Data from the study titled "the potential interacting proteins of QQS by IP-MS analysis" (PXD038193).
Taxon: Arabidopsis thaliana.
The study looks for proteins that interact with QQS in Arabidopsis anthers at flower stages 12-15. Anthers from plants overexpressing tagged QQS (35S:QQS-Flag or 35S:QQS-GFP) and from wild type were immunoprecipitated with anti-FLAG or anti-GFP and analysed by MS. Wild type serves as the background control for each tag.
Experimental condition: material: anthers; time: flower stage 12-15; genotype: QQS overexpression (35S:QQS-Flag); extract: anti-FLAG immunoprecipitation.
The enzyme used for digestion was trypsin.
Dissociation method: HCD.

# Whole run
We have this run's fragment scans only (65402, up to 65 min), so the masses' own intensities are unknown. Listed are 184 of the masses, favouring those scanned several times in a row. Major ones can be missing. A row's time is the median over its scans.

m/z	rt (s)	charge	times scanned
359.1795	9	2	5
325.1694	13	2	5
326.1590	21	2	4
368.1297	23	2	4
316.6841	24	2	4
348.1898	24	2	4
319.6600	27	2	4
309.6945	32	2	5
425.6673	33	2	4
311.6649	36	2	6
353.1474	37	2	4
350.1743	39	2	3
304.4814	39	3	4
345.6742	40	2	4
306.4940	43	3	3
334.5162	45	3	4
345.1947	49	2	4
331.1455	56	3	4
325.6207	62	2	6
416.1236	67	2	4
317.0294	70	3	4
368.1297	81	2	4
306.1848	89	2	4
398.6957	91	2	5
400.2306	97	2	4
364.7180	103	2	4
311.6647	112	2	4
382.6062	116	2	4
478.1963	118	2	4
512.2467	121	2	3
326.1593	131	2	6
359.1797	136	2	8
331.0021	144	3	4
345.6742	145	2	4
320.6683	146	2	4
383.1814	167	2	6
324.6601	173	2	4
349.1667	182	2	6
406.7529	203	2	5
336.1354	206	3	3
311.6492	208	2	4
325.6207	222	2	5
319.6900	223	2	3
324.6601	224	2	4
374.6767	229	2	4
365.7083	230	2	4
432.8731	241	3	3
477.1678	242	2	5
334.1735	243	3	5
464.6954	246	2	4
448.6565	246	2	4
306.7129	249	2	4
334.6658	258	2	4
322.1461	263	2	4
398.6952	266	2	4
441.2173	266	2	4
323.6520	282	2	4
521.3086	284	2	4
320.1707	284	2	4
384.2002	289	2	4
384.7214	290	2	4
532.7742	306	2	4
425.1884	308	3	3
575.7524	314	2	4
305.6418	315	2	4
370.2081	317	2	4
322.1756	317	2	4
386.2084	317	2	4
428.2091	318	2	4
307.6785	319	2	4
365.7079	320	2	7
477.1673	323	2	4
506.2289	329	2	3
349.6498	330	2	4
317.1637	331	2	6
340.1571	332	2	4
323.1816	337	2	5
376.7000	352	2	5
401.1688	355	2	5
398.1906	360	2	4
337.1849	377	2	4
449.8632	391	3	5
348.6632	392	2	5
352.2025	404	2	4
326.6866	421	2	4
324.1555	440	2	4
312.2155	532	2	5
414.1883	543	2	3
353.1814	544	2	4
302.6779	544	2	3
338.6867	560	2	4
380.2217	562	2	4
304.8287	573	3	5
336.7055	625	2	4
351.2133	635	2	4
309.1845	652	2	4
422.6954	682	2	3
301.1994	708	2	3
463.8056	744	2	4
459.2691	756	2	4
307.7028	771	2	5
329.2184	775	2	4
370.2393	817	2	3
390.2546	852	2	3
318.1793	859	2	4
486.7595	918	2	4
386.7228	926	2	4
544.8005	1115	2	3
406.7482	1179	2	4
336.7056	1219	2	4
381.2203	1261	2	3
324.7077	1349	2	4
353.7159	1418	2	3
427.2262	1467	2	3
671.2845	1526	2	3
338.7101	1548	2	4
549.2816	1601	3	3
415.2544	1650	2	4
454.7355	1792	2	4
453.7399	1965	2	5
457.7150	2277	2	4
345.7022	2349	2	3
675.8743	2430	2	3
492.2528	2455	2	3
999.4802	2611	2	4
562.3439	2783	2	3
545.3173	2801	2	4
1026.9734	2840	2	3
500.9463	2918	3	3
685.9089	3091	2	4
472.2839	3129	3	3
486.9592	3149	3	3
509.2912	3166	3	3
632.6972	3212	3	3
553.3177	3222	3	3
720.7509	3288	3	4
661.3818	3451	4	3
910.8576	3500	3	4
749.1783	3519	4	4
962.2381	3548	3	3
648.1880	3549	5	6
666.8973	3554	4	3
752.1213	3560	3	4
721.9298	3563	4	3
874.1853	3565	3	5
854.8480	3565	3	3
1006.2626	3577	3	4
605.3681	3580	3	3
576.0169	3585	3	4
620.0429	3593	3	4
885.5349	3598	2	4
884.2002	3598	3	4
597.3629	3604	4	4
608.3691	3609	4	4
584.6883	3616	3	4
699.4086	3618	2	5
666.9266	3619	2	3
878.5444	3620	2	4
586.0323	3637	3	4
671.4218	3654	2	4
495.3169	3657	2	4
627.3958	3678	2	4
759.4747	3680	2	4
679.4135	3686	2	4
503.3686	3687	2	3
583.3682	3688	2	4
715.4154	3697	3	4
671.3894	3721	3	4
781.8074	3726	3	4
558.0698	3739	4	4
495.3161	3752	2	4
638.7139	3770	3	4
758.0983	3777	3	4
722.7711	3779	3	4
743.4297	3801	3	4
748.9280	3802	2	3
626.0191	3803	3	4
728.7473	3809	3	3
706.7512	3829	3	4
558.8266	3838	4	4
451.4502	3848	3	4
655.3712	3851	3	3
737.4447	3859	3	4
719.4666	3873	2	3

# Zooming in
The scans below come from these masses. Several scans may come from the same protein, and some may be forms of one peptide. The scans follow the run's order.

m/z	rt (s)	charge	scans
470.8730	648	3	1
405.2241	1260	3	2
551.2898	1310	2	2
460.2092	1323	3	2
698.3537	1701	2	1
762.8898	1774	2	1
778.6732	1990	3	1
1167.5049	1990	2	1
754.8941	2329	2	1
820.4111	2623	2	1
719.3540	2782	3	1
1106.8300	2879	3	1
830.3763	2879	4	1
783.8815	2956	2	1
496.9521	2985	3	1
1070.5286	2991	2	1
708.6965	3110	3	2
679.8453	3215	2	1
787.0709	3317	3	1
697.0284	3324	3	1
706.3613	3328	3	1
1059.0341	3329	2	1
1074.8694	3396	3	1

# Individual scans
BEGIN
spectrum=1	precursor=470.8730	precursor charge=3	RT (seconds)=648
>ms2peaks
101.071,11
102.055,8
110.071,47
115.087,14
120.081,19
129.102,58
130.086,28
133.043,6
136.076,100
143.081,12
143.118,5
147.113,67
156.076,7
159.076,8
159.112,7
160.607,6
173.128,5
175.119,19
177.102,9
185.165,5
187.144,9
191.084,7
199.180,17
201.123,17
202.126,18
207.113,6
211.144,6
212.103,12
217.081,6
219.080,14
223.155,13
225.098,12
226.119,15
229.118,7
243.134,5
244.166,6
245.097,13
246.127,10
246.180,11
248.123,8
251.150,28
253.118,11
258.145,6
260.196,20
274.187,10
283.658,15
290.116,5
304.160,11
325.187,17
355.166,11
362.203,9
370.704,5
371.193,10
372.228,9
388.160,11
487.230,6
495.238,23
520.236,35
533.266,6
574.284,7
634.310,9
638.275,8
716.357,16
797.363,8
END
Match: HLPM(+15.99)YDEM(+15.99)SQK
Confidence: 99%
Next best: -
Peak identities:
m/z 101.071: Imm-Q
m/z 102.055: Imm-E
m/z 110.071: Imm-H
m/z 129.102: y1-18
m/z 130.086: y1-17
m/z 136.076: Imm-Y
m/z 147.113: y1
m/z 223.155: a2
m/z 248.123: b4^2+
m/z 251.150: b2
m/z 258.145: y2-17
m/z 362.203: y3
m/z 495.238: b4
m/z 574.284: y5-64
m/z 638.275: y5

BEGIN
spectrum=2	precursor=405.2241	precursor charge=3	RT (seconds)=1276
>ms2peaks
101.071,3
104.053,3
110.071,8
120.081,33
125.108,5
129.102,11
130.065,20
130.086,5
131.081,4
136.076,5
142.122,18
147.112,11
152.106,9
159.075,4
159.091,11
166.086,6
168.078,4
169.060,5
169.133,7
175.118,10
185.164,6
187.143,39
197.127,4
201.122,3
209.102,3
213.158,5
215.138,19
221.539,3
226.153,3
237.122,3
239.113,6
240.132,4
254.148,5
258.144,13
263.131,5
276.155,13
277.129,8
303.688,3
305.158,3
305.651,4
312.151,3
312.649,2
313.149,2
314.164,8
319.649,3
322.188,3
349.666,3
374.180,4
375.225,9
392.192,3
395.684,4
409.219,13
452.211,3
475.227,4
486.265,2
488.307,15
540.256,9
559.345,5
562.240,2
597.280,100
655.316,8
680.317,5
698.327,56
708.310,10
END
Match: KPENWALVEK
Confidence: 99%
Next best: -
Peak identities:
m/z 129.102: y1-18
m/z 130.086: y1-17
m/z 147.112: y1
m/z 159.091: Imm-W
m/z 226.153: b2
m/z 258.144: y2-18
m/z 276.155: y2
m/z 319.649: b5-17^2+
m/z 375.225: y3
m/z 452.211: b4-17
m/z 488.307: y4
m/z 559.345: y5
m/z 655.316: b5

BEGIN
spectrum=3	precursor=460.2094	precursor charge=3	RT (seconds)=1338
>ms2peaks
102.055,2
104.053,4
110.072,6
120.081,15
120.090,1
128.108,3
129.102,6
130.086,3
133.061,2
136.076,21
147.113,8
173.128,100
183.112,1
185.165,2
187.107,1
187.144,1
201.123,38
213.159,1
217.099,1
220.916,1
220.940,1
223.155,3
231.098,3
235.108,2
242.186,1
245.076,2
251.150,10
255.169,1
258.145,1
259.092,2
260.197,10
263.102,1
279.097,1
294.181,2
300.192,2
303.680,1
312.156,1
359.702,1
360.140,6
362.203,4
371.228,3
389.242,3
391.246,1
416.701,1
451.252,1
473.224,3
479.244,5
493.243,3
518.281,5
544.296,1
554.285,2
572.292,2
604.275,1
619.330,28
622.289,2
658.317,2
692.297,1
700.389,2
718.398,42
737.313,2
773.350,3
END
Against scan 1, this peptide measures about 31.99 Da lighter. Recurring here: that scan's b2, y1 and y3.
Match: HLPMYDEMSQK
Confidence: 99%
Next best: -
Peak identities:
m/z 102.055: Imm-E
m/z 104.053: Imm-M
m/z 110.072: Imm-H
m/z 129.102: y1-18
m/z 130.086: y1-17
m/z 136.076: Imm-Y
m/z 147.113: y1
m/z 223.155: a2
m/z 251.150: b2
m/z 258.145: y2-17
m/z 362.203: y3
m/z 451.252: a4
m/z 479.244: b4
m/z 493.243: y4
m/z 604.275: y5-18
m/z 622.289: y5
m/z 737.313: y6

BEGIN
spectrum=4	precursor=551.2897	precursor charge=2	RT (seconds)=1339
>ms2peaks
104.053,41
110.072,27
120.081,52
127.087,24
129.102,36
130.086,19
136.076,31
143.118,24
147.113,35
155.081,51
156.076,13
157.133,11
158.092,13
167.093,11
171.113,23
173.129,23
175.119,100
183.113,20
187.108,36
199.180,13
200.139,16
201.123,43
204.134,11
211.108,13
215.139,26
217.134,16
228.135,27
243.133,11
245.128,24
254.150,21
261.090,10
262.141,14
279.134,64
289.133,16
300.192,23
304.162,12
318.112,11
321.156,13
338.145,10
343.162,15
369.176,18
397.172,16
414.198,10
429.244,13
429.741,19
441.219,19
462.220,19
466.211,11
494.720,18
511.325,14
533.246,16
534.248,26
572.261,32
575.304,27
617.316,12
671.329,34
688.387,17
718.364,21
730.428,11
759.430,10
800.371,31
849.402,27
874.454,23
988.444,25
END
Match: LNN(+0.98)AILAEDK
Confidence: 90%
Next best: -
Peak identities:
m/z 129.102: y1-18
m/z 130.086: y1-17
m/z 147.113: y1
m/z 200.139: a2
m/z 211.108: b2-17
m/z 228.135: b2
m/z 262.141: y2
m/z 343.162: b3
m/z 397.172: b4-17
m/z 414.198: b4
m/z 462.220: y4
m/z 575.304: y5
m/z 688.387: y6
m/z 759.430: y7
m/z 874.454: y8

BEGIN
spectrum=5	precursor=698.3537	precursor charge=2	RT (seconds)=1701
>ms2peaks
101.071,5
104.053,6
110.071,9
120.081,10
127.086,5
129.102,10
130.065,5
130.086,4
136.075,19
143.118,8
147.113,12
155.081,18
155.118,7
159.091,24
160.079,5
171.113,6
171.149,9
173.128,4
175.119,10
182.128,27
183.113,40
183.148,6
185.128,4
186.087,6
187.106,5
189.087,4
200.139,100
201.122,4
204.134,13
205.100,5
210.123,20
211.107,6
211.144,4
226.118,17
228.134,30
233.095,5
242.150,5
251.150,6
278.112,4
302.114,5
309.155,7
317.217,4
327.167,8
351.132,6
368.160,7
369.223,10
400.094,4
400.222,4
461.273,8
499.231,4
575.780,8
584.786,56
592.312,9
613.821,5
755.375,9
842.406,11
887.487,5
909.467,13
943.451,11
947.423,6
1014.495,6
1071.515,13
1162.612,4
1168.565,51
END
Match: QVPGATSYMGSIGK
Confidence: 99%
Next best: -
Peak identities:
m/z 101.071: a1
m/z 104.053: Imm-M
m/z 127.086: PG-28 internal
m/z 129.102: y1-18
m/z 130.086: y1-17
m/z 136.075: Imm-Y
m/z 143.118: IG-28 internal
m/z 147.113: y1
m/z 155.081: PG internal
m/z 171.113: IG internal
m/z 173.128: SI-28 internal
m/z 183.113: SI-18 internal
m/z 187.106: y2-17
m/z 189.087: TS internal
m/z 200.139: a2
m/z 201.122: SI internal
m/z 204.134: y2
m/z 210.123: b2-18
m/z 211.107: b2-17
m/z 226.118: PGA internal
m/z 228.134: b2
m/z 317.217: y3
m/z 327.167: PGAT internal
m/z 461.273: y5
m/z 499.231: y10-17^2+
m/z 575.780: y12-18^2+
m/z 584.786: y12^2+
m/z 592.312: y6
m/z 755.375: y7
m/z 842.406: y8
m/z 943.451: y9
m/z 1014.495: y10
m/z 1071.515: y11
m/z 1168.565: y12

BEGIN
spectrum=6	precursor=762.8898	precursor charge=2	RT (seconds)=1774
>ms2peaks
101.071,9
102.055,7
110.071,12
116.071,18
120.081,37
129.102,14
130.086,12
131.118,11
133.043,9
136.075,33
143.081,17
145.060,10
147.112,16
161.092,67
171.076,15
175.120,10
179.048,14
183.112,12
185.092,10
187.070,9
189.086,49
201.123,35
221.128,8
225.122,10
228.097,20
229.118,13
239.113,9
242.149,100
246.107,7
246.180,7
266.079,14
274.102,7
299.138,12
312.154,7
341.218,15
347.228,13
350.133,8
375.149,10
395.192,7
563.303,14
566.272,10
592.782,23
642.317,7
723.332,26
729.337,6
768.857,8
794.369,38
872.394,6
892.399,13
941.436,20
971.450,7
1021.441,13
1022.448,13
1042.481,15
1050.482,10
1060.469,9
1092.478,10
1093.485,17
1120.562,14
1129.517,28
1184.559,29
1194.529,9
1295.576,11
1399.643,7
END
Match: LQVPGATSYM(+15.99)GSIGK
Confidence: 50%
Next best: -
Peak identities:
m/z 101.071: Imm-Q
m/z 129.102: y1-18
m/z 130.086: y1-17
m/z 136.075: Imm-Y
m/z 147.112: y1
m/z 225.122: b2-17
m/z 242.149: b2
m/z 341.218: b3
m/z 592.782: y12^2+
m/z 642.317: y13^2+
m/z 941.436: y9-18
m/z 1120.562: y12-64
m/z 1184.559: y12

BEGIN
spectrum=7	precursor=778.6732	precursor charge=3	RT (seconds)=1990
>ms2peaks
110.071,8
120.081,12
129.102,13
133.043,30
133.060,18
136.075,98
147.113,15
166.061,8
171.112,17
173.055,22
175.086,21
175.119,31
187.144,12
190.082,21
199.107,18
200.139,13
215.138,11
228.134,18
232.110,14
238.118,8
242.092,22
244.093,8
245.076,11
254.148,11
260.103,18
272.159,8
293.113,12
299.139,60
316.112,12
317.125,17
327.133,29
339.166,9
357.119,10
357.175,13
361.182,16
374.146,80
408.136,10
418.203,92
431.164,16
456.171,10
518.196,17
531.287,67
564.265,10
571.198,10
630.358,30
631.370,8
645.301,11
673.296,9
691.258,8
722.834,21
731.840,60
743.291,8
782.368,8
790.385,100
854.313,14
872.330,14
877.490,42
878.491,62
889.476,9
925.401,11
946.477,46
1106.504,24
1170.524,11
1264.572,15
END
Match: YYEDEATPTGTC(+57.02)GVC(+57.02)VLGGER
Confidence: 99%
Next best: -
Peak identities:
m/z 133.043: Imm-C(cam)
m/z 136.075: Imm-Y
m/z 171.112: LG internal
m/z 175.119: y1
m/z 199.107: TP internal
m/z 228.134: LGG internal
m/z 244.093: GGE internal
m/z 245.076: ED internal
m/z 293.113: YE internal
m/z 299.139: a2
m/z 316.112: DEA internal
m/z 317.125: C(+57.02)GV internal
m/z 327.133: b2
m/z 357.175: TPTG internal
m/z 361.182: y3
m/z 408.136: YED internal
m/z 418.203: y4
m/z 456.171: b3
m/z 531.287: y5
m/z 571.198: b4
m/z 630.358: y6
m/z 722.834: y14-18^2+
m/z 731.840: y14^2+
m/z 782.368: y15^2+
m/z 790.385: y7
m/z 854.313: b7-18
m/z 872.330: b7
m/z 946.477: y9
m/z 1106.504: y10
m/z 1264.572: y12

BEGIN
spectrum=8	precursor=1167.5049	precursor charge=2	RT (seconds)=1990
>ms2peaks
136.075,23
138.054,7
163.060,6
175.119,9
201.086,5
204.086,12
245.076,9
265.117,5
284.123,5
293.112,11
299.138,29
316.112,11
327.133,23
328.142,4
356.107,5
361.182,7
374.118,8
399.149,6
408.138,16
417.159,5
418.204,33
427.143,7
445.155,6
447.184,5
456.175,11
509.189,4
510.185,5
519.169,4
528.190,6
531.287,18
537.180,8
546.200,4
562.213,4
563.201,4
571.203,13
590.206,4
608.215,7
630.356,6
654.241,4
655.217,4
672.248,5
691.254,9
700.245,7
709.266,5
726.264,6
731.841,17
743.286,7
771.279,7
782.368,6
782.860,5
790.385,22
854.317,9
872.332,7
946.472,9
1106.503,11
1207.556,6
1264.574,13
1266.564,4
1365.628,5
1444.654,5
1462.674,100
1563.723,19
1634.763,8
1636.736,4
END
Same neutral mass as scan 7, at another charge and at about the same time. The peaks in common include that scan's y5, y6, y7, y9, y10, y12, y14^2+ and y15^2+.
Match: YYEDEATPTGTC(+57.02)GVC(+57.02)VLGGER
Confidence: 99%
Next best: -
Peak identities:
m/z 136.075: Imm-Y
m/z 175.119: y1
m/z 201.086: EA internal
m/z 245.076: ED internal
m/z 265.117: YE-28 internal
m/z 293.112: YE internal
m/z 299.138: a2
m/z 316.112: DEA internal
m/z 327.133: b2
m/z 356.107: EDE-18 internal
m/z 361.182: y3
m/z 374.118: EDE internal
m/z 408.138: YED internal
m/z 417.159: DEAT internal
m/z 418.204: y4
m/z 445.155: EDEA internal
m/z 456.175: b3
m/z 531.287: y5
m/z 537.180: YEDE internal
m/z 571.203: b4
m/z 630.356: y6
m/z 672.248: a5
m/z 700.245: b5
m/z 731.841: y14^2+
m/z 743.286: a6
m/z 771.279: b6
m/z 782.368: y15^2+
m/z 790.385: y7
m/z 854.317: b7-18
m/z 872.332: b7
m/z 946.472: y9
m/z 1106.503: y10
m/z 1207.556: y11
m/z 1264.574: y12
m/z 1365.628: y13
m/z 1444.654: y14-18
m/z 1462.674: y14
m/z 1563.723: y15
m/z 1634.763: y16

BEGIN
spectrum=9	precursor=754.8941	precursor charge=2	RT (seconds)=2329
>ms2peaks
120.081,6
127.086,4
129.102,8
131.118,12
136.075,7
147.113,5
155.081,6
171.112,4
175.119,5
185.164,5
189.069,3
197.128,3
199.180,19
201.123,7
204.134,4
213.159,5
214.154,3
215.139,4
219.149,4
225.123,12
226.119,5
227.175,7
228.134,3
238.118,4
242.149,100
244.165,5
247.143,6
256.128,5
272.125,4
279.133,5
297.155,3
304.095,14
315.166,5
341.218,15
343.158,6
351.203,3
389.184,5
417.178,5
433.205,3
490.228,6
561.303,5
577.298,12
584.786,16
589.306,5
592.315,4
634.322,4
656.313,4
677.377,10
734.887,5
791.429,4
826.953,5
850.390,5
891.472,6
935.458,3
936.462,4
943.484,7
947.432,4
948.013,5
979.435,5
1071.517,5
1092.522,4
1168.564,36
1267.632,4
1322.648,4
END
Relative to scan 5, the neutral mass is about 113.08 Da heavier. The peaks in common include scan 5's y1, y2, y6, y11, y12 and y12^2+. Shifted by that mass: that scan's b2 to 341.218 (b3 here).
Match: LQVPGATSYMGSIGK
Confidence: 85%
Next best: -
Peak identities:
m/z 127.086: PG-28 internal
m/z 129.102: y1-18
m/z 136.075: Imm-Y
m/z 147.113: y1
m/z 155.081: PG internal
m/z 171.112: IG internal
m/z 189.069: MG internal
m/z 197.128: VP internal
m/z 201.123: SI internal
m/z 204.134: y2
m/z 214.154: a2
m/z 225.123: b2-17
m/z 226.119: PGA internal
m/z 228.134: QV internal
m/z 242.149: b2
m/z 315.166: GSIG internal
m/z 341.218: b3
m/z 389.184: MGSI internal
m/z 584.786: y12^2+
m/z 592.315: y6
m/z 634.322: y13^2+
m/z 1071.517: y11
m/z 1168.564: y12
m/z 1267.632: y13

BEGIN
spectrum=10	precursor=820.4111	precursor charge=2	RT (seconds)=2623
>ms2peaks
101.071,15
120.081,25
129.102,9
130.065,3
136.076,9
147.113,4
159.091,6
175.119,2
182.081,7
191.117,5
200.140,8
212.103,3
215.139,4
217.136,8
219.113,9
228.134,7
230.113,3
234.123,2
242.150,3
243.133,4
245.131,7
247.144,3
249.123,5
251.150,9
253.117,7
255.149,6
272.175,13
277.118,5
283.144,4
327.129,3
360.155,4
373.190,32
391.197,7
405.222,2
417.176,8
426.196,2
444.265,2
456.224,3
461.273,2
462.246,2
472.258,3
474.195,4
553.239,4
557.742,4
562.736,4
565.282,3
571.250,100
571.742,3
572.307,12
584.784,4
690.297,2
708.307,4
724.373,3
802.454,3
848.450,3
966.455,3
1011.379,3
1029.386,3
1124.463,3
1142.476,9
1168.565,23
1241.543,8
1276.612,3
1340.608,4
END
Compared with scan 9, the neutral mass is about 131.03 Da heavier. The peaks in common include scan 9's y1, y12 and y12^2+. Moved by the same mass: scan 9's b2 to 373.190 (b3 here), b3 to 472.258 (b4 here).
Match: MLQVPGATSYMGSIGK
Confidence: 55%
Next best: -
Peak identities:
m/z 101.071: Imm-Q
m/z 129.102: y1-18
m/z 136.076: Imm-Y
m/z 147.113: y1
m/z 217.136: a2
m/z 245.131: b2
m/z 373.190: b3
m/z 444.265: a4
m/z 461.273: y5
m/z 472.258: b4
m/z 584.784: y12^2+
m/z 1168.565: y12

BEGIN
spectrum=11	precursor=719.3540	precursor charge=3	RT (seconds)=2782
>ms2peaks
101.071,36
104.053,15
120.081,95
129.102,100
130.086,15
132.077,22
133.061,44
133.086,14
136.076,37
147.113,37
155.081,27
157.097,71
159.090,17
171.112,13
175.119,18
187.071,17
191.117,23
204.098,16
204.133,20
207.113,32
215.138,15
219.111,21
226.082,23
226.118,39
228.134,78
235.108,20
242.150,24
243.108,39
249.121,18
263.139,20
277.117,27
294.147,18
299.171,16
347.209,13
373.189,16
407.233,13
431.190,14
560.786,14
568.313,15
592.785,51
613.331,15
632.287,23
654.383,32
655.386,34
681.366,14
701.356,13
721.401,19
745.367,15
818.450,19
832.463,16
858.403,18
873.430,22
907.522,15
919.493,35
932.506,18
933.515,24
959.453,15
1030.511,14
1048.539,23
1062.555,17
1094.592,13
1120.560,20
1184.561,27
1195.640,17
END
Match: VAQWM(+15.99)LQVPGATSYM(+15.99)GSIGK
Confidence: 99%
Next best: -
Peak identities:
m/z 101.071: Imm-Q
m/z 104.053: Imm-M
m/z 129.102: y1-18
m/z 130.086: y1-17
m/z 136.076: Imm-Y
m/z 147.113: y1
m/z 159.090: Imm-W
m/z 171.112: b2
m/z 204.133: y2
m/z 226.118: PGA internal
m/z 299.171: b3
m/z 560.786: y12-64^2+
m/z 592.785: y12^2+
m/z 632.287: b5
m/z 745.367: b6
m/z 858.403: y8
m/z 873.430: b7
m/z 959.453: y9
m/z 1120.560: y12-64
m/z 1184.561: y12

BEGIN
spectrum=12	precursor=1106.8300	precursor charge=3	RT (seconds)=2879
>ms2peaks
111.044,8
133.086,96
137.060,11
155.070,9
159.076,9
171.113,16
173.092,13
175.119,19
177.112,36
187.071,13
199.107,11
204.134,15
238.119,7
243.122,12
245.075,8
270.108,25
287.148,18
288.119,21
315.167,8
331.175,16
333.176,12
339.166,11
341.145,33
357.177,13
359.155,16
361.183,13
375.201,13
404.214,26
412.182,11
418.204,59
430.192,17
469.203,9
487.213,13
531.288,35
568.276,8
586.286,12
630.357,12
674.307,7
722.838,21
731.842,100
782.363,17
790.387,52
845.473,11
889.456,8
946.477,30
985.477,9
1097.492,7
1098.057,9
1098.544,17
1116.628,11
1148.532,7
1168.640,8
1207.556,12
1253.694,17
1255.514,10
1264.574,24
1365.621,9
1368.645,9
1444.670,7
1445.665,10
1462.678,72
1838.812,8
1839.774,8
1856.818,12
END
Relative to scan 7, the neutral mass is about 984.47 Da heavier. Recurring here: that scan's y4, y5, y6, y7, y9, y12, y14^2+ and y15^2+.
Match: DATAAGVYVHYYEDEATPTGTC(+57.02)GVC(+57.02)VLGGER
Confidence: 99%
Next best: -
Peak identities:
m/z 159.076: a2
m/z 171.113: LG internal
m/z 173.092: AT internal
m/z 175.119: y1
m/z 187.071: b2
m/z 199.107: TP internal
m/z 245.075: ED internal
m/z 270.108: b3-18
m/z 288.119: b3
m/z 315.167: ATAA internal
m/z 341.145: b4-18
m/z 357.177: TPTG internal
m/z 359.155: b4
m/z 361.183: y3
m/z 412.182: b5-18
m/z 418.204: y4
m/z 430.192: b5
m/z 469.203: b6-18
m/z 487.213: b6
m/z 531.288: y5
m/z 568.276: b7-18
m/z 586.286: b7
m/z 630.357: y6
m/z 674.307: y13-18^2+
m/z 722.838: y14-18^2+
m/z 731.842: y14^2+
m/z 782.363: y15^2+
m/z 790.387: y7
m/z 889.456: y8
m/z 946.477: y9
m/z 985.477: b10
m/z 1148.532: b11
m/z 1207.556: y11
m/z 1264.574: y12
m/z 1365.621: y13
m/z 1444.670: y14-18
m/z 1445.665: y14-18 isotope
m/z 1462.678: y14
Probably co-isolated: FNEQAEQIHSAIINTIAEGK (2+, m/z 1107.06): y2 204.134, y3 333.176, y4 404.214, y8 845.473, y11 1116.628, b12 1368.645

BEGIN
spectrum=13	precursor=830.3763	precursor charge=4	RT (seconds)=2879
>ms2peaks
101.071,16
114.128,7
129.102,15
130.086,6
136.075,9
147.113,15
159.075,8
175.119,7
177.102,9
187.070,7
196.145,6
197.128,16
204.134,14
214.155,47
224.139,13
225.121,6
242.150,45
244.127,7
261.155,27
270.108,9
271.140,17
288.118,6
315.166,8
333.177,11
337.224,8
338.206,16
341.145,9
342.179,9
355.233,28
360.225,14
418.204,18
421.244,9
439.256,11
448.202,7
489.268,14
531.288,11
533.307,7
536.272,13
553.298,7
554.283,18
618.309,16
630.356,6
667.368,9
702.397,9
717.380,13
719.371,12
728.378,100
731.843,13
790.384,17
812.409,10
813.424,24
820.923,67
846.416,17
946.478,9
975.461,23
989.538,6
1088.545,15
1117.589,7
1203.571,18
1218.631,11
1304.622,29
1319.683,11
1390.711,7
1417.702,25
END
Same neutral mass as scan 12, in a different charge state and at about the same time. Shared peaks include that scan's b3, y1, y4, y5, y6, y7, y9 and y14^2+.
Match: DATAAGVYVHYYEDEATPTGTC(+57.02)GVC(+57.02)VLGGER
Confidence: 90%
Next best: -
Peak identities:
m/z 136.075: Imm-Y
m/z 159.075: a2
m/z 175.119: y1
m/z 187.070: b2
m/z 270.108: b3-18
m/z 288.118: b3
m/z 341.145: b4-18
m/z 418.204: y4
m/z 531.288: y5
m/z 630.356: y6
m/z 731.843: y14^2+
m/z 790.384: y7
m/z 946.478: y9

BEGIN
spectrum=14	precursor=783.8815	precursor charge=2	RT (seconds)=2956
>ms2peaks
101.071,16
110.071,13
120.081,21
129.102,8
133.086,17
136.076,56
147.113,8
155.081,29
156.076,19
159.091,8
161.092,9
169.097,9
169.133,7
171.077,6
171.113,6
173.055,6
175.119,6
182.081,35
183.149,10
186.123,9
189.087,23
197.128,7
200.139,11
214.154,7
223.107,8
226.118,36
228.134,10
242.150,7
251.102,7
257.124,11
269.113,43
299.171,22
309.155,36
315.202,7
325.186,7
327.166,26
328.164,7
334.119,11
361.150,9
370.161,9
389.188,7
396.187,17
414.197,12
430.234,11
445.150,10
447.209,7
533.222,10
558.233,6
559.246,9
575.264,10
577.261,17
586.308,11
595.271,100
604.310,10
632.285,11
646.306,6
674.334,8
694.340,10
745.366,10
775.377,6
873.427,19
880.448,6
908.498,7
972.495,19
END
Against scan 11, the neutral mass is about 589.29 Da lighter. Recurring here: that scan's b2, b3, b5, b6 and b7. Shifted by that mass: that scan's y8 to 269.113 (y2 here), y9 to 370.161 (y3 here), y12 to 595.271 (y6 here).
Match: VAQWM(+15.99)LQVPGATSY
Confidence: 90%
Next best: VAQW(+15.99)MLQVPGATSY (5%)
Peak identities, taking the likeliest candidate:
m/z 101.071: Imm-Q
m/z 136.076: Imm-Y
m/z 155.081: PG internal
m/z 159.091: Imm-W
m/z 161.092: TS-28 internal
m/z 169.133: VP-28 internal
m/z 171.077: TS-18 internal
m/z 171.113: b2
m/z 182.081: y1
m/z 189.087: TS internal
m/z 197.128: VP internal
m/z 200.139: QV-28 internal
m/z 214.154: LQ-28 internal
m/z 226.118: PGA internal
m/z 228.134: QV internal
m/z 242.150: LQ internal
m/z 251.102: y2-18
m/z 269.113: y2
m/z 299.171: b3
m/z 325.186: QVP internal
m/z 327.166: PGAT internal
m/z 334.119: WM(+15.99) internal
m/z 370.161: y3
m/z 389.188: M(+15.99)LQ internal
m/z 414.197: PGATS internal
m/z 575.264: QWM(+15.99)L internal
m/z 577.261: y6-18
m/z 595.271: y6
m/z 632.285: b5
m/z 694.340: y7
m/z 745.366: b6
m/z 775.377: parent-17^2+
m/z 873.427: b7
m/z 908.498: b8-64
m/z 972.495: b8

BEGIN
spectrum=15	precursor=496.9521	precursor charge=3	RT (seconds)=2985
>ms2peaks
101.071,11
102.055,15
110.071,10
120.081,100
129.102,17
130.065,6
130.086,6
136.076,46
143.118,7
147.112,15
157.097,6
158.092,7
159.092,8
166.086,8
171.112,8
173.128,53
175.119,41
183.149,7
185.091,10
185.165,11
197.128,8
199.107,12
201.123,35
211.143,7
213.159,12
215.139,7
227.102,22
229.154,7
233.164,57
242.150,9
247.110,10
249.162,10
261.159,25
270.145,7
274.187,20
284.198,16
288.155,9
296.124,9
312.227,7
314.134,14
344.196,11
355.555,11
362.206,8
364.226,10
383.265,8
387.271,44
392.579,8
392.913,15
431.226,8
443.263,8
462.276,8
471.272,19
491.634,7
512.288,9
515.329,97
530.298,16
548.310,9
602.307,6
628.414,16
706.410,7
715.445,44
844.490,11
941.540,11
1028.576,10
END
Match: FLTVSPESIQLVR
Confidence: 99%
Next best: -
Peak identities:
m/z 101.071: Imm-Q
m/z 102.055: Imm-E
m/z 120.081: Imm-F
m/z 157.097: SP-28 internal
m/z 158.092: y1-17
m/z 173.128: TV-28 internal
m/z 175.119: y1
m/z 185.091: SP internal
m/z 185.165: LV-28 internal
m/z 197.128: LT-18 internal
m/z 199.107: PE-28 internal
m/z 201.123: TV internal
m/z 213.159: LV internal
m/z 215.139: LT internal
m/z 227.102: PE internal
m/z 233.164: a2
m/z 242.150: IQ internal
m/z 261.159: b2
m/z 270.145: TVS-18 internal
m/z 274.187: y2
m/z 288.155: TVS internal
m/z 296.124: SPE-18 internal
m/z 314.134: SPE internal
m/z 344.196: b3-18
m/z 362.206: b3
m/z 387.271: y3
m/z 443.263: b4-18
m/z 471.272: y8^2+
m/z 515.329: y4
m/z 530.298: b5-18
m/z 548.310: b5
m/z 628.414: y5
m/z 715.445: y6
m/z 844.490: y7
m/z 941.540: y8
m/z 1028.576: y9

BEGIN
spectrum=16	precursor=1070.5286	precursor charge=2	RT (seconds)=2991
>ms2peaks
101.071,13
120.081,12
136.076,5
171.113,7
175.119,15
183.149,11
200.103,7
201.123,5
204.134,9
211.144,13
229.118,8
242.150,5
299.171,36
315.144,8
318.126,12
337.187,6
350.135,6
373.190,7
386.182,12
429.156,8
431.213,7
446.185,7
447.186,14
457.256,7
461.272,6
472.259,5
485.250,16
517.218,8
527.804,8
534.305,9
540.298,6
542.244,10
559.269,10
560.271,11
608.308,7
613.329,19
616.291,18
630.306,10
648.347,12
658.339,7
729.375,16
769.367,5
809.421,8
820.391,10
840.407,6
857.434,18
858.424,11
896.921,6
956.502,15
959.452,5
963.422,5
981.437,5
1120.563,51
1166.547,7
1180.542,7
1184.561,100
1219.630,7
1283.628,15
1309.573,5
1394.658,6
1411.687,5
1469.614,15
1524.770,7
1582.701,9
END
Compared with scan 11, this peptide measures about 16.00 Da lighter. Recurring here: that scan's b2, b3, y2, y9 and y12. Shifted by that mass: scan 11's b5 to 616.291, b6 to 729.375, b7 to 857.434.
Match: VAQWMLQVPGATSYM(+15.99)GSIGK
Confidence: 99%
Next best: -
Peak identities:
m/z 101.071: Imm-Q
m/z 136.076: Imm-Y
m/z 171.113: b2
m/z 200.103: AQ internal
m/z 201.123: SI internal
m/z 204.134: y2
m/z 242.150: LQ internal
m/z 299.171: b3
m/z 315.144: QW internal
m/z 318.126: WM internal
m/z 373.190: MLQ internal
m/z 386.182: AQW internal
m/z 431.213: WML internal
m/z 446.185: QWM internal
m/z 457.256: a4
m/z 461.272: y5
m/z 472.259: MLQV internal
m/z 485.250: b4
m/z 559.269: QWML internal
m/z 608.308: y6
m/z 616.291: b5
m/z 729.375: b6
m/z 840.407: b7-17
m/z 857.434: b7
m/z 956.502: b8
m/z 959.452: y9
m/z 1120.563: y12-64
m/z 1166.547: y12-18
m/z 1184.561: y12
m/z 1219.630: y13-64
m/z 1283.628: y13
m/z 1394.658: y14-17
m/z 1411.687: y14
m/z 1524.770: y15

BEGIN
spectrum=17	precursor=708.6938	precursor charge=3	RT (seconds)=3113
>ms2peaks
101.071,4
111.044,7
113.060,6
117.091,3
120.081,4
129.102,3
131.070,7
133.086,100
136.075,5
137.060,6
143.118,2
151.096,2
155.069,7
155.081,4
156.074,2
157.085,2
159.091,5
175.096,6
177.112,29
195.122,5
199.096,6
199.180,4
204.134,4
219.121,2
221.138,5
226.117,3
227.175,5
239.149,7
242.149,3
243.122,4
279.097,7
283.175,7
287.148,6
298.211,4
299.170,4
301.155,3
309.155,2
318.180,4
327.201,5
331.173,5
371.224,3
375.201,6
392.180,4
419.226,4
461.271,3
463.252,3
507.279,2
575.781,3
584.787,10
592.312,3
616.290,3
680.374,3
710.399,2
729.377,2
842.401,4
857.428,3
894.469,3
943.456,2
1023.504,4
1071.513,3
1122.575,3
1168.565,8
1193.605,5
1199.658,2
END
Relative to scan 16, the neutral mass is about 15.98 Da lighter. Shared peaks include that scan's b3, b5, b6, b7, y2 and y5. Shifted by that mass: scan 16's y6 to 592.312, y9 to 943.456, y12 to 1168.565.
Match: VAQWMLQVPGATSYMGSIGK
Confidence: 99%
Next best: -
Peak identities:
m/z 101.071: Imm-Q
m/z 129.102: y1-18
m/z 136.075: Imm-Y
m/z 143.118: a2
m/z 159.091: Imm-W
m/z 204.134: y2
m/z 299.170: b3
m/z 461.271: y5
m/z 575.781: y12-18^2+
m/z 584.787: y12^2+
m/z 592.312: y6
m/z 616.290: b5
m/z 729.377: b6
m/z 842.401: y8
m/z 857.428: b7
m/z 943.456: y9
m/z 1071.513: y11
m/z 1168.565: y12

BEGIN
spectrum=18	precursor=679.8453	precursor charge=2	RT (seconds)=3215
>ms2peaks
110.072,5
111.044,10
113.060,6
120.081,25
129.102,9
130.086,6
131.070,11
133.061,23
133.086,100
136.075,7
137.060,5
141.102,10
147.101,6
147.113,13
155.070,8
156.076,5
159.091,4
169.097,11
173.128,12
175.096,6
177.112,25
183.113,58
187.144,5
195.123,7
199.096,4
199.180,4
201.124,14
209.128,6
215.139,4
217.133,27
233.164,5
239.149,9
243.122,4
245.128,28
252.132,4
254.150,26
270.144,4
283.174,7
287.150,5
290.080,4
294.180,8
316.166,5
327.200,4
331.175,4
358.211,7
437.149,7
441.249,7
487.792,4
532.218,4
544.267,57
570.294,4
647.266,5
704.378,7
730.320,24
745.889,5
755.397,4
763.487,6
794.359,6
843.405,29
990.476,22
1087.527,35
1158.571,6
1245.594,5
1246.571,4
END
Match: LSAPFIC(+57.02)EFFK
Confidence: 99%
Next best: -
Peak identities:
m/z 120.081: Imm-F
m/z 129.102: y1-18
m/z 130.086: y1-17
m/z 141.102: AP-28 internal
m/z 147.113: y1
m/z 169.097: AP internal
m/z 173.128: a2
m/z 183.113: b2-18
m/z 201.124: b2
m/z 217.133: PF-28 internal
m/z 245.128: PF internal
m/z 254.150: b3-18
m/z 290.080: C(+57.02)E internal
m/z 294.180: y2
m/z 316.166: APF internal
m/z 358.211: PFI internal
m/z 437.149: C(+57.02)EF internal
m/z 441.249: y3
m/z 544.267: y8^2+
m/z 570.294: y4
m/z 730.320: y5
m/z 794.359: PFIC(+57.02)EF internal
m/z 843.405: y6
m/z 990.476: y7
m/z 1087.527: y8
m/z 1158.571: y9
m/z 1245.594: y10

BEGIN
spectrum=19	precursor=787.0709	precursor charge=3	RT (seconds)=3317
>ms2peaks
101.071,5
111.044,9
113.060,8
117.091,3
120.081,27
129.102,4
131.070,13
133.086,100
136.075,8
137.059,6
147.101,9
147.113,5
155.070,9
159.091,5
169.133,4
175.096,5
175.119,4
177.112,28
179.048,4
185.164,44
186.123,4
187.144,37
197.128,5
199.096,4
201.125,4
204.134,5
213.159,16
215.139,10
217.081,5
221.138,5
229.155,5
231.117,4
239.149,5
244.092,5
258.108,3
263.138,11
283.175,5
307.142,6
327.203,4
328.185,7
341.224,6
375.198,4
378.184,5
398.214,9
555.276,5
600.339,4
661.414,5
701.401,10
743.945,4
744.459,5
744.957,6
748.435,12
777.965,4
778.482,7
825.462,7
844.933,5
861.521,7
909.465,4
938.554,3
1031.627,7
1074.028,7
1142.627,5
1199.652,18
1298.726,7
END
Match: LVDTNGAGDAFVGGFLSQLVH(+57.02)GK
Confidence: 90%
Next best: -
Peak identities:
m/z 101.071: Imm-Q
m/z 120.081: Imm-F
m/z 129.102: y1-18
m/z 147.113: y1
m/z 185.164: a2
m/z 186.123: y2-18
m/z 204.134: y2
m/z 213.159: b2
m/z 244.092: AGD internal
m/z 328.185: b3
m/z 398.214: y3
m/z 600.339: y11^2+
m/z 825.462: y7
m/z 844.933: y16^2+
m/z 938.554: y8
m/z 1074.028: y21^2+
m/z 1142.627: y10
m/z 1199.652: y11
m/z 1298.726: y12

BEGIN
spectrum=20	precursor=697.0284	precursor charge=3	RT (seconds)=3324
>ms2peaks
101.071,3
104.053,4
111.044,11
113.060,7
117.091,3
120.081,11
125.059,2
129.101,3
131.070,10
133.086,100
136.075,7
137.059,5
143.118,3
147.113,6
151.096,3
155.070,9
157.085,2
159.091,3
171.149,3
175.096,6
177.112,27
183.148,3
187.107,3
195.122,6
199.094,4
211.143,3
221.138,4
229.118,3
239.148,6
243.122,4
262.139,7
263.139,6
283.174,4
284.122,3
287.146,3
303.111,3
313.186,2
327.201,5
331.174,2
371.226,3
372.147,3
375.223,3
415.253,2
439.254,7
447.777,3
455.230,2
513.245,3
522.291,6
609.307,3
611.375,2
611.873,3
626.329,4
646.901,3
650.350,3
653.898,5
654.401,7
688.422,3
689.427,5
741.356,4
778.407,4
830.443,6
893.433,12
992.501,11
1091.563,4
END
Match: MGNPLLDVSAVVDQQFLDK
Confidence: 99%
Next best: -
Peak identities:
m/z 101.071: Imm-Q
m/z 104.053: Imm-M
m/z 120.081: Imm-F
m/z 129.101: y1-18
m/z 147.113: y1
m/z 262.139: y2
m/z 303.111: b3
m/z 372.147: DQQ internal
m/z 375.223: y3
m/z 439.254: PLLD internal
m/z 513.245: b5
m/z 522.291: y4
m/z 609.307: b6-17
m/z 626.329: b6
m/z 650.350: y5
m/z 741.356: b7
m/z 778.407: y6
m/z 893.433: y7
m/z 992.501: y8
m/z 1091.563: y9

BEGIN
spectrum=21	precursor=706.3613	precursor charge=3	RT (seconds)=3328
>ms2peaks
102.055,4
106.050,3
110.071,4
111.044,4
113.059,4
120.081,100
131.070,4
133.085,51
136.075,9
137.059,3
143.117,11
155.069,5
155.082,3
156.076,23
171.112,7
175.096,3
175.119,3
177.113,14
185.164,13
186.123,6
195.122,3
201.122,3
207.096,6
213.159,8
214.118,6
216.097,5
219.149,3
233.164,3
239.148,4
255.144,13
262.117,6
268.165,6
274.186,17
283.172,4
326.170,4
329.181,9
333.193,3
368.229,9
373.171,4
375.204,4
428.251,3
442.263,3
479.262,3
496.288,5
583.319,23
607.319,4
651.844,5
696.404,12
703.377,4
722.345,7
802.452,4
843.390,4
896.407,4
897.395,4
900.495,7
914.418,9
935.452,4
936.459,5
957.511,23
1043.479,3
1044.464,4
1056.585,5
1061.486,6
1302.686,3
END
Relative to scan 19, this peptide measures about 242.13 Da lighter. The peaks in common include that scan's b2. Shifted by that mass: scan 19's y7 to 583.319 (y5 here), y10 to 900.495 (y8 here), y11 to 957.511 (y9 here), y12 to 1056.585 (y10 here).
Match: LVDTNGAGDAFVGGFLSQLVH
Confidence: 99%
Next best: -
Peak identities:
m/z 110.071: Imm-H
m/z 120.081: Imm-F
m/z 156.076: y1
m/z 185.164: a2
m/z 201.122: LS internal
m/z 213.159: b2
m/z 214.118: VGG internal
m/z 216.097: TN internal
m/z 255.144: y2
m/z 262.117: GGF internal
m/z 329.181: LSQ internal
m/z 368.229: y3
m/z 375.204: AFVG internal
m/z 428.251: SQLV internal
m/z 442.263: LSQL internal
m/z 479.262: y9^2+
m/z 496.288: y4
m/z 583.319: y5
m/z 696.404: y6
m/z 843.390: b9
m/z 896.407: b10-18
m/z 897.395: b10-17
m/z 900.495: y8
m/z 914.418: b10
m/z 957.511: y9
m/z 1043.479: b11-18
m/z 1044.464: b11-17
m/z 1056.585: y10
m/z 1061.486: b11

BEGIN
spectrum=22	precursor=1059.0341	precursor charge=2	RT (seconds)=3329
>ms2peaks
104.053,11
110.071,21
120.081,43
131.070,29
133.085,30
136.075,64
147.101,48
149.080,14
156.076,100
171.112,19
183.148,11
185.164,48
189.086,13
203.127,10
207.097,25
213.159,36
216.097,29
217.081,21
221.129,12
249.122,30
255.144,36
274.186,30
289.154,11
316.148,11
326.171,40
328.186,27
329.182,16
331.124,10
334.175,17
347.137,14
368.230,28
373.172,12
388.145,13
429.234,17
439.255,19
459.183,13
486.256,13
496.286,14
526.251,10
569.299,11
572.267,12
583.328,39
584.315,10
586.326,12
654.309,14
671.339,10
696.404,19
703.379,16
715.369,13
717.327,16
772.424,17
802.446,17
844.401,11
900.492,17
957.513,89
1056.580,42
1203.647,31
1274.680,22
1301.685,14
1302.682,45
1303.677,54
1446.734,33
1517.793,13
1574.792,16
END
Same neutral mass as scan 21, at another charge and at about the same time. Recurring here: that scan's y1, y2, y3, y4, y6, y8, y9 and y10.
Match: LVDTNGAGDAFVGGFLSQLVH
Confidence: 99%
Next best: -
Peak identities:
m/z 110.071: Imm-H
m/z 120.081: Imm-F
m/z 156.076: y1
m/z 185.164: a2
m/z 189.086: DT-28 internal
m/z 213.159: b2
m/z 216.097: TN internal
m/z 217.081: DT internal
m/z 255.144: y2
m/z 316.148: VDT internal
m/z 328.186: b3
m/z 329.182: LSQ internal
m/z 331.124: DTN internal
m/z 368.230: y3
m/z 388.145: DTNG internal
m/z 429.234: b4
m/z 496.286: y4
m/z 526.251: b5-17
m/z 654.309: b7-17
m/z 671.339: b7
m/z 696.404: y6
m/z 900.492: y8
m/z 957.513: y9
m/z 1056.580: y10
m/z 1203.647: y11
m/z 1274.680: y12
m/z 1446.734: y14
m/z 1574.792: y16

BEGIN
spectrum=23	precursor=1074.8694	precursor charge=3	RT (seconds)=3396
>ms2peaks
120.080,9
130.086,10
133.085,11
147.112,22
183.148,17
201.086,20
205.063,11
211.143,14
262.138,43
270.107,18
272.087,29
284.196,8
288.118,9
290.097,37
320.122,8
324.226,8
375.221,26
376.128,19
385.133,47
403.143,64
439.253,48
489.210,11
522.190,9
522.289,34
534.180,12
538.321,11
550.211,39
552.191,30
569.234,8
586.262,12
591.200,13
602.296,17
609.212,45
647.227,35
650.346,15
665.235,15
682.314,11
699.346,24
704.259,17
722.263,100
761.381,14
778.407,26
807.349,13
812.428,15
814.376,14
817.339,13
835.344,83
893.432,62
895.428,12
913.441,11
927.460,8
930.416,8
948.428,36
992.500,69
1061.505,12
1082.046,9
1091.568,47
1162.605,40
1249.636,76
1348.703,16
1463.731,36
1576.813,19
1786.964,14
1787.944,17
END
Compared with scan 20, this peptide measures about 1133.52 Da heavier. Shared peaks include that scan's y2, y3, y4, y5, y6, y7, y8 and y9.
Match: (+42.01)-ASSDFDGILLGM(+15.99)GNPLLDVSAVVDQQFLDK
Confidence: 99%
Next best: -
Peak identities:
m/z 120.080: Imm-F
m/z 130.086: y1-17
m/z 147.112: y1
m/z 183.148: PL-28 internal
m/z 201.086: b2
m/z 205.063: GM(+15.99) internal
m/z 211.143: PL internal
m/z 262.138: y2
m/z 270.107: b3-18
m/z 272.087: SSD-18 internal
m/z 284.196: GIL internal
m/z 288.118: b3
m/z 290.097: SSD internal
m/z 320.122: FDG internal
m/z 324.226: PLL internal
m/z 375.221: y3
m/z 376.128: GM(+15.99)GN internal
m/z 385.133: b4-18
m/z 403.143: b4
m/z 439.253: PLLD internal
m/z 522.289: y4
m/z 538.321: PLLDV internal
m/z 550.211: b5
m/z 647.227: b6-18
m/z 650.346: y5
m/z 665.235: b6
m/z 722.263: b7
m/z 761.381: y6-17
m/z 778.407: y6
m/z 807.349: a8
m/z 817.339: b8-18
m/z 835.344: b8
m/z 893.432: y7
m/z 930.416: b9-18
m/z 948.428: b9
m/z 992.500: y8
m/z 1061.505: b10
m/z 1091.568: y9
m/z 1162.605: y10
m/z 1249.636: y11
m/z 1348.703: y12
m/z 1463.731: y13
m/z 1576.813: y14
m/z 1786.964: y16

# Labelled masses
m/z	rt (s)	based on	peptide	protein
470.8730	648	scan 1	HLPM(+15.99)YDEM(+15.99)SQK	ADK1
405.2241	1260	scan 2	KPENWALVEK	ADK1 (or a close relative)
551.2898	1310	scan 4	LNN(+0.98)AILAEDK	ADK1 (or a close relative)
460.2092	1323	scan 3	HLPMYDEMSQK	ADK1
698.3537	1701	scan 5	QVPGATSYMGSIGK	ADK1
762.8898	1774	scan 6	LQVPGATSYM(+15.99)GSIGK (uncertain)	ADK1, if the peptide is right
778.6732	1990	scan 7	YYEDEATPTGTC(+57.02)GVC(+57.02)VLGGER	ADK1
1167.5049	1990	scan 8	YYEDEATPTGTC(+57.02)GVC(+57.02)VLGGER	ADK1
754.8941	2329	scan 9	LQVPGATSYMGSIGK	ADK1
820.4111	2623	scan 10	MLQVPGATSYMGSIGK (uncertain)	ADK1, if the peptide is right
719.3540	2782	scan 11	VAQWM(+15.99)LQVPGATSYM(+15.99)GSIGK	ADK1
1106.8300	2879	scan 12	DATAAGVYVHYYEDEATPTGTC(+57.02)GVC(+57.02)VLGGER	ADK1
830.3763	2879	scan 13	DATAAGVYVHYYEDEATPTGTC(+57.02)GVC(+57.02)VLGGER	ADK1
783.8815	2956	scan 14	VAQWM(+15.99)LQVPGATSY (site uncertain)	ADK1
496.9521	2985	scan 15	FLTVSPESIQLVR	ADK1
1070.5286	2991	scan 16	VAQWMLQVPGATSYM(+15.99)GSIGK	ADK1
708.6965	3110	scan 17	VAQWMLQVPGATSYMGSIGK	ADK1
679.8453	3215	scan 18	LSAPFIC(+57.02)EFFK	ADK1 (or a close relative)
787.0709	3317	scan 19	LVDTNGAGDAFVGGFLSQLVH(+57.02)GK	ADK1
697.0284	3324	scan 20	MGNPLLDVSAVVDQQFLDK	ADK1
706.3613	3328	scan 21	LVDTNGAGDAFVGGFLSQLVH	ADK1
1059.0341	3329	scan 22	LVDTNGAGDAFVGGFLSQLVH	ADK1
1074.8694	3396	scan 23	(+42.01)-ASSDFDGILLGM(+15.99)GNPLLDVSAVVDQQFLDK	ADK1

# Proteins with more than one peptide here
- Scans 1, 2, 3, 4, 5, 7, 8, 9, 11, 12, 13, 14, 15, 16, 17, 18, 19, 20, 21, 22 and 23: 15 peptides of Adenosine kinase 1 (ADK1, Q9SF85). These scans cover residues 2-31, 36-56, 73-92, 102-132, 151-160, 170-182, 196-206 and 291-313 of its 344 residues. 3 of the peptides could also come from a close relative. Scans 6 and 10 may belong here too.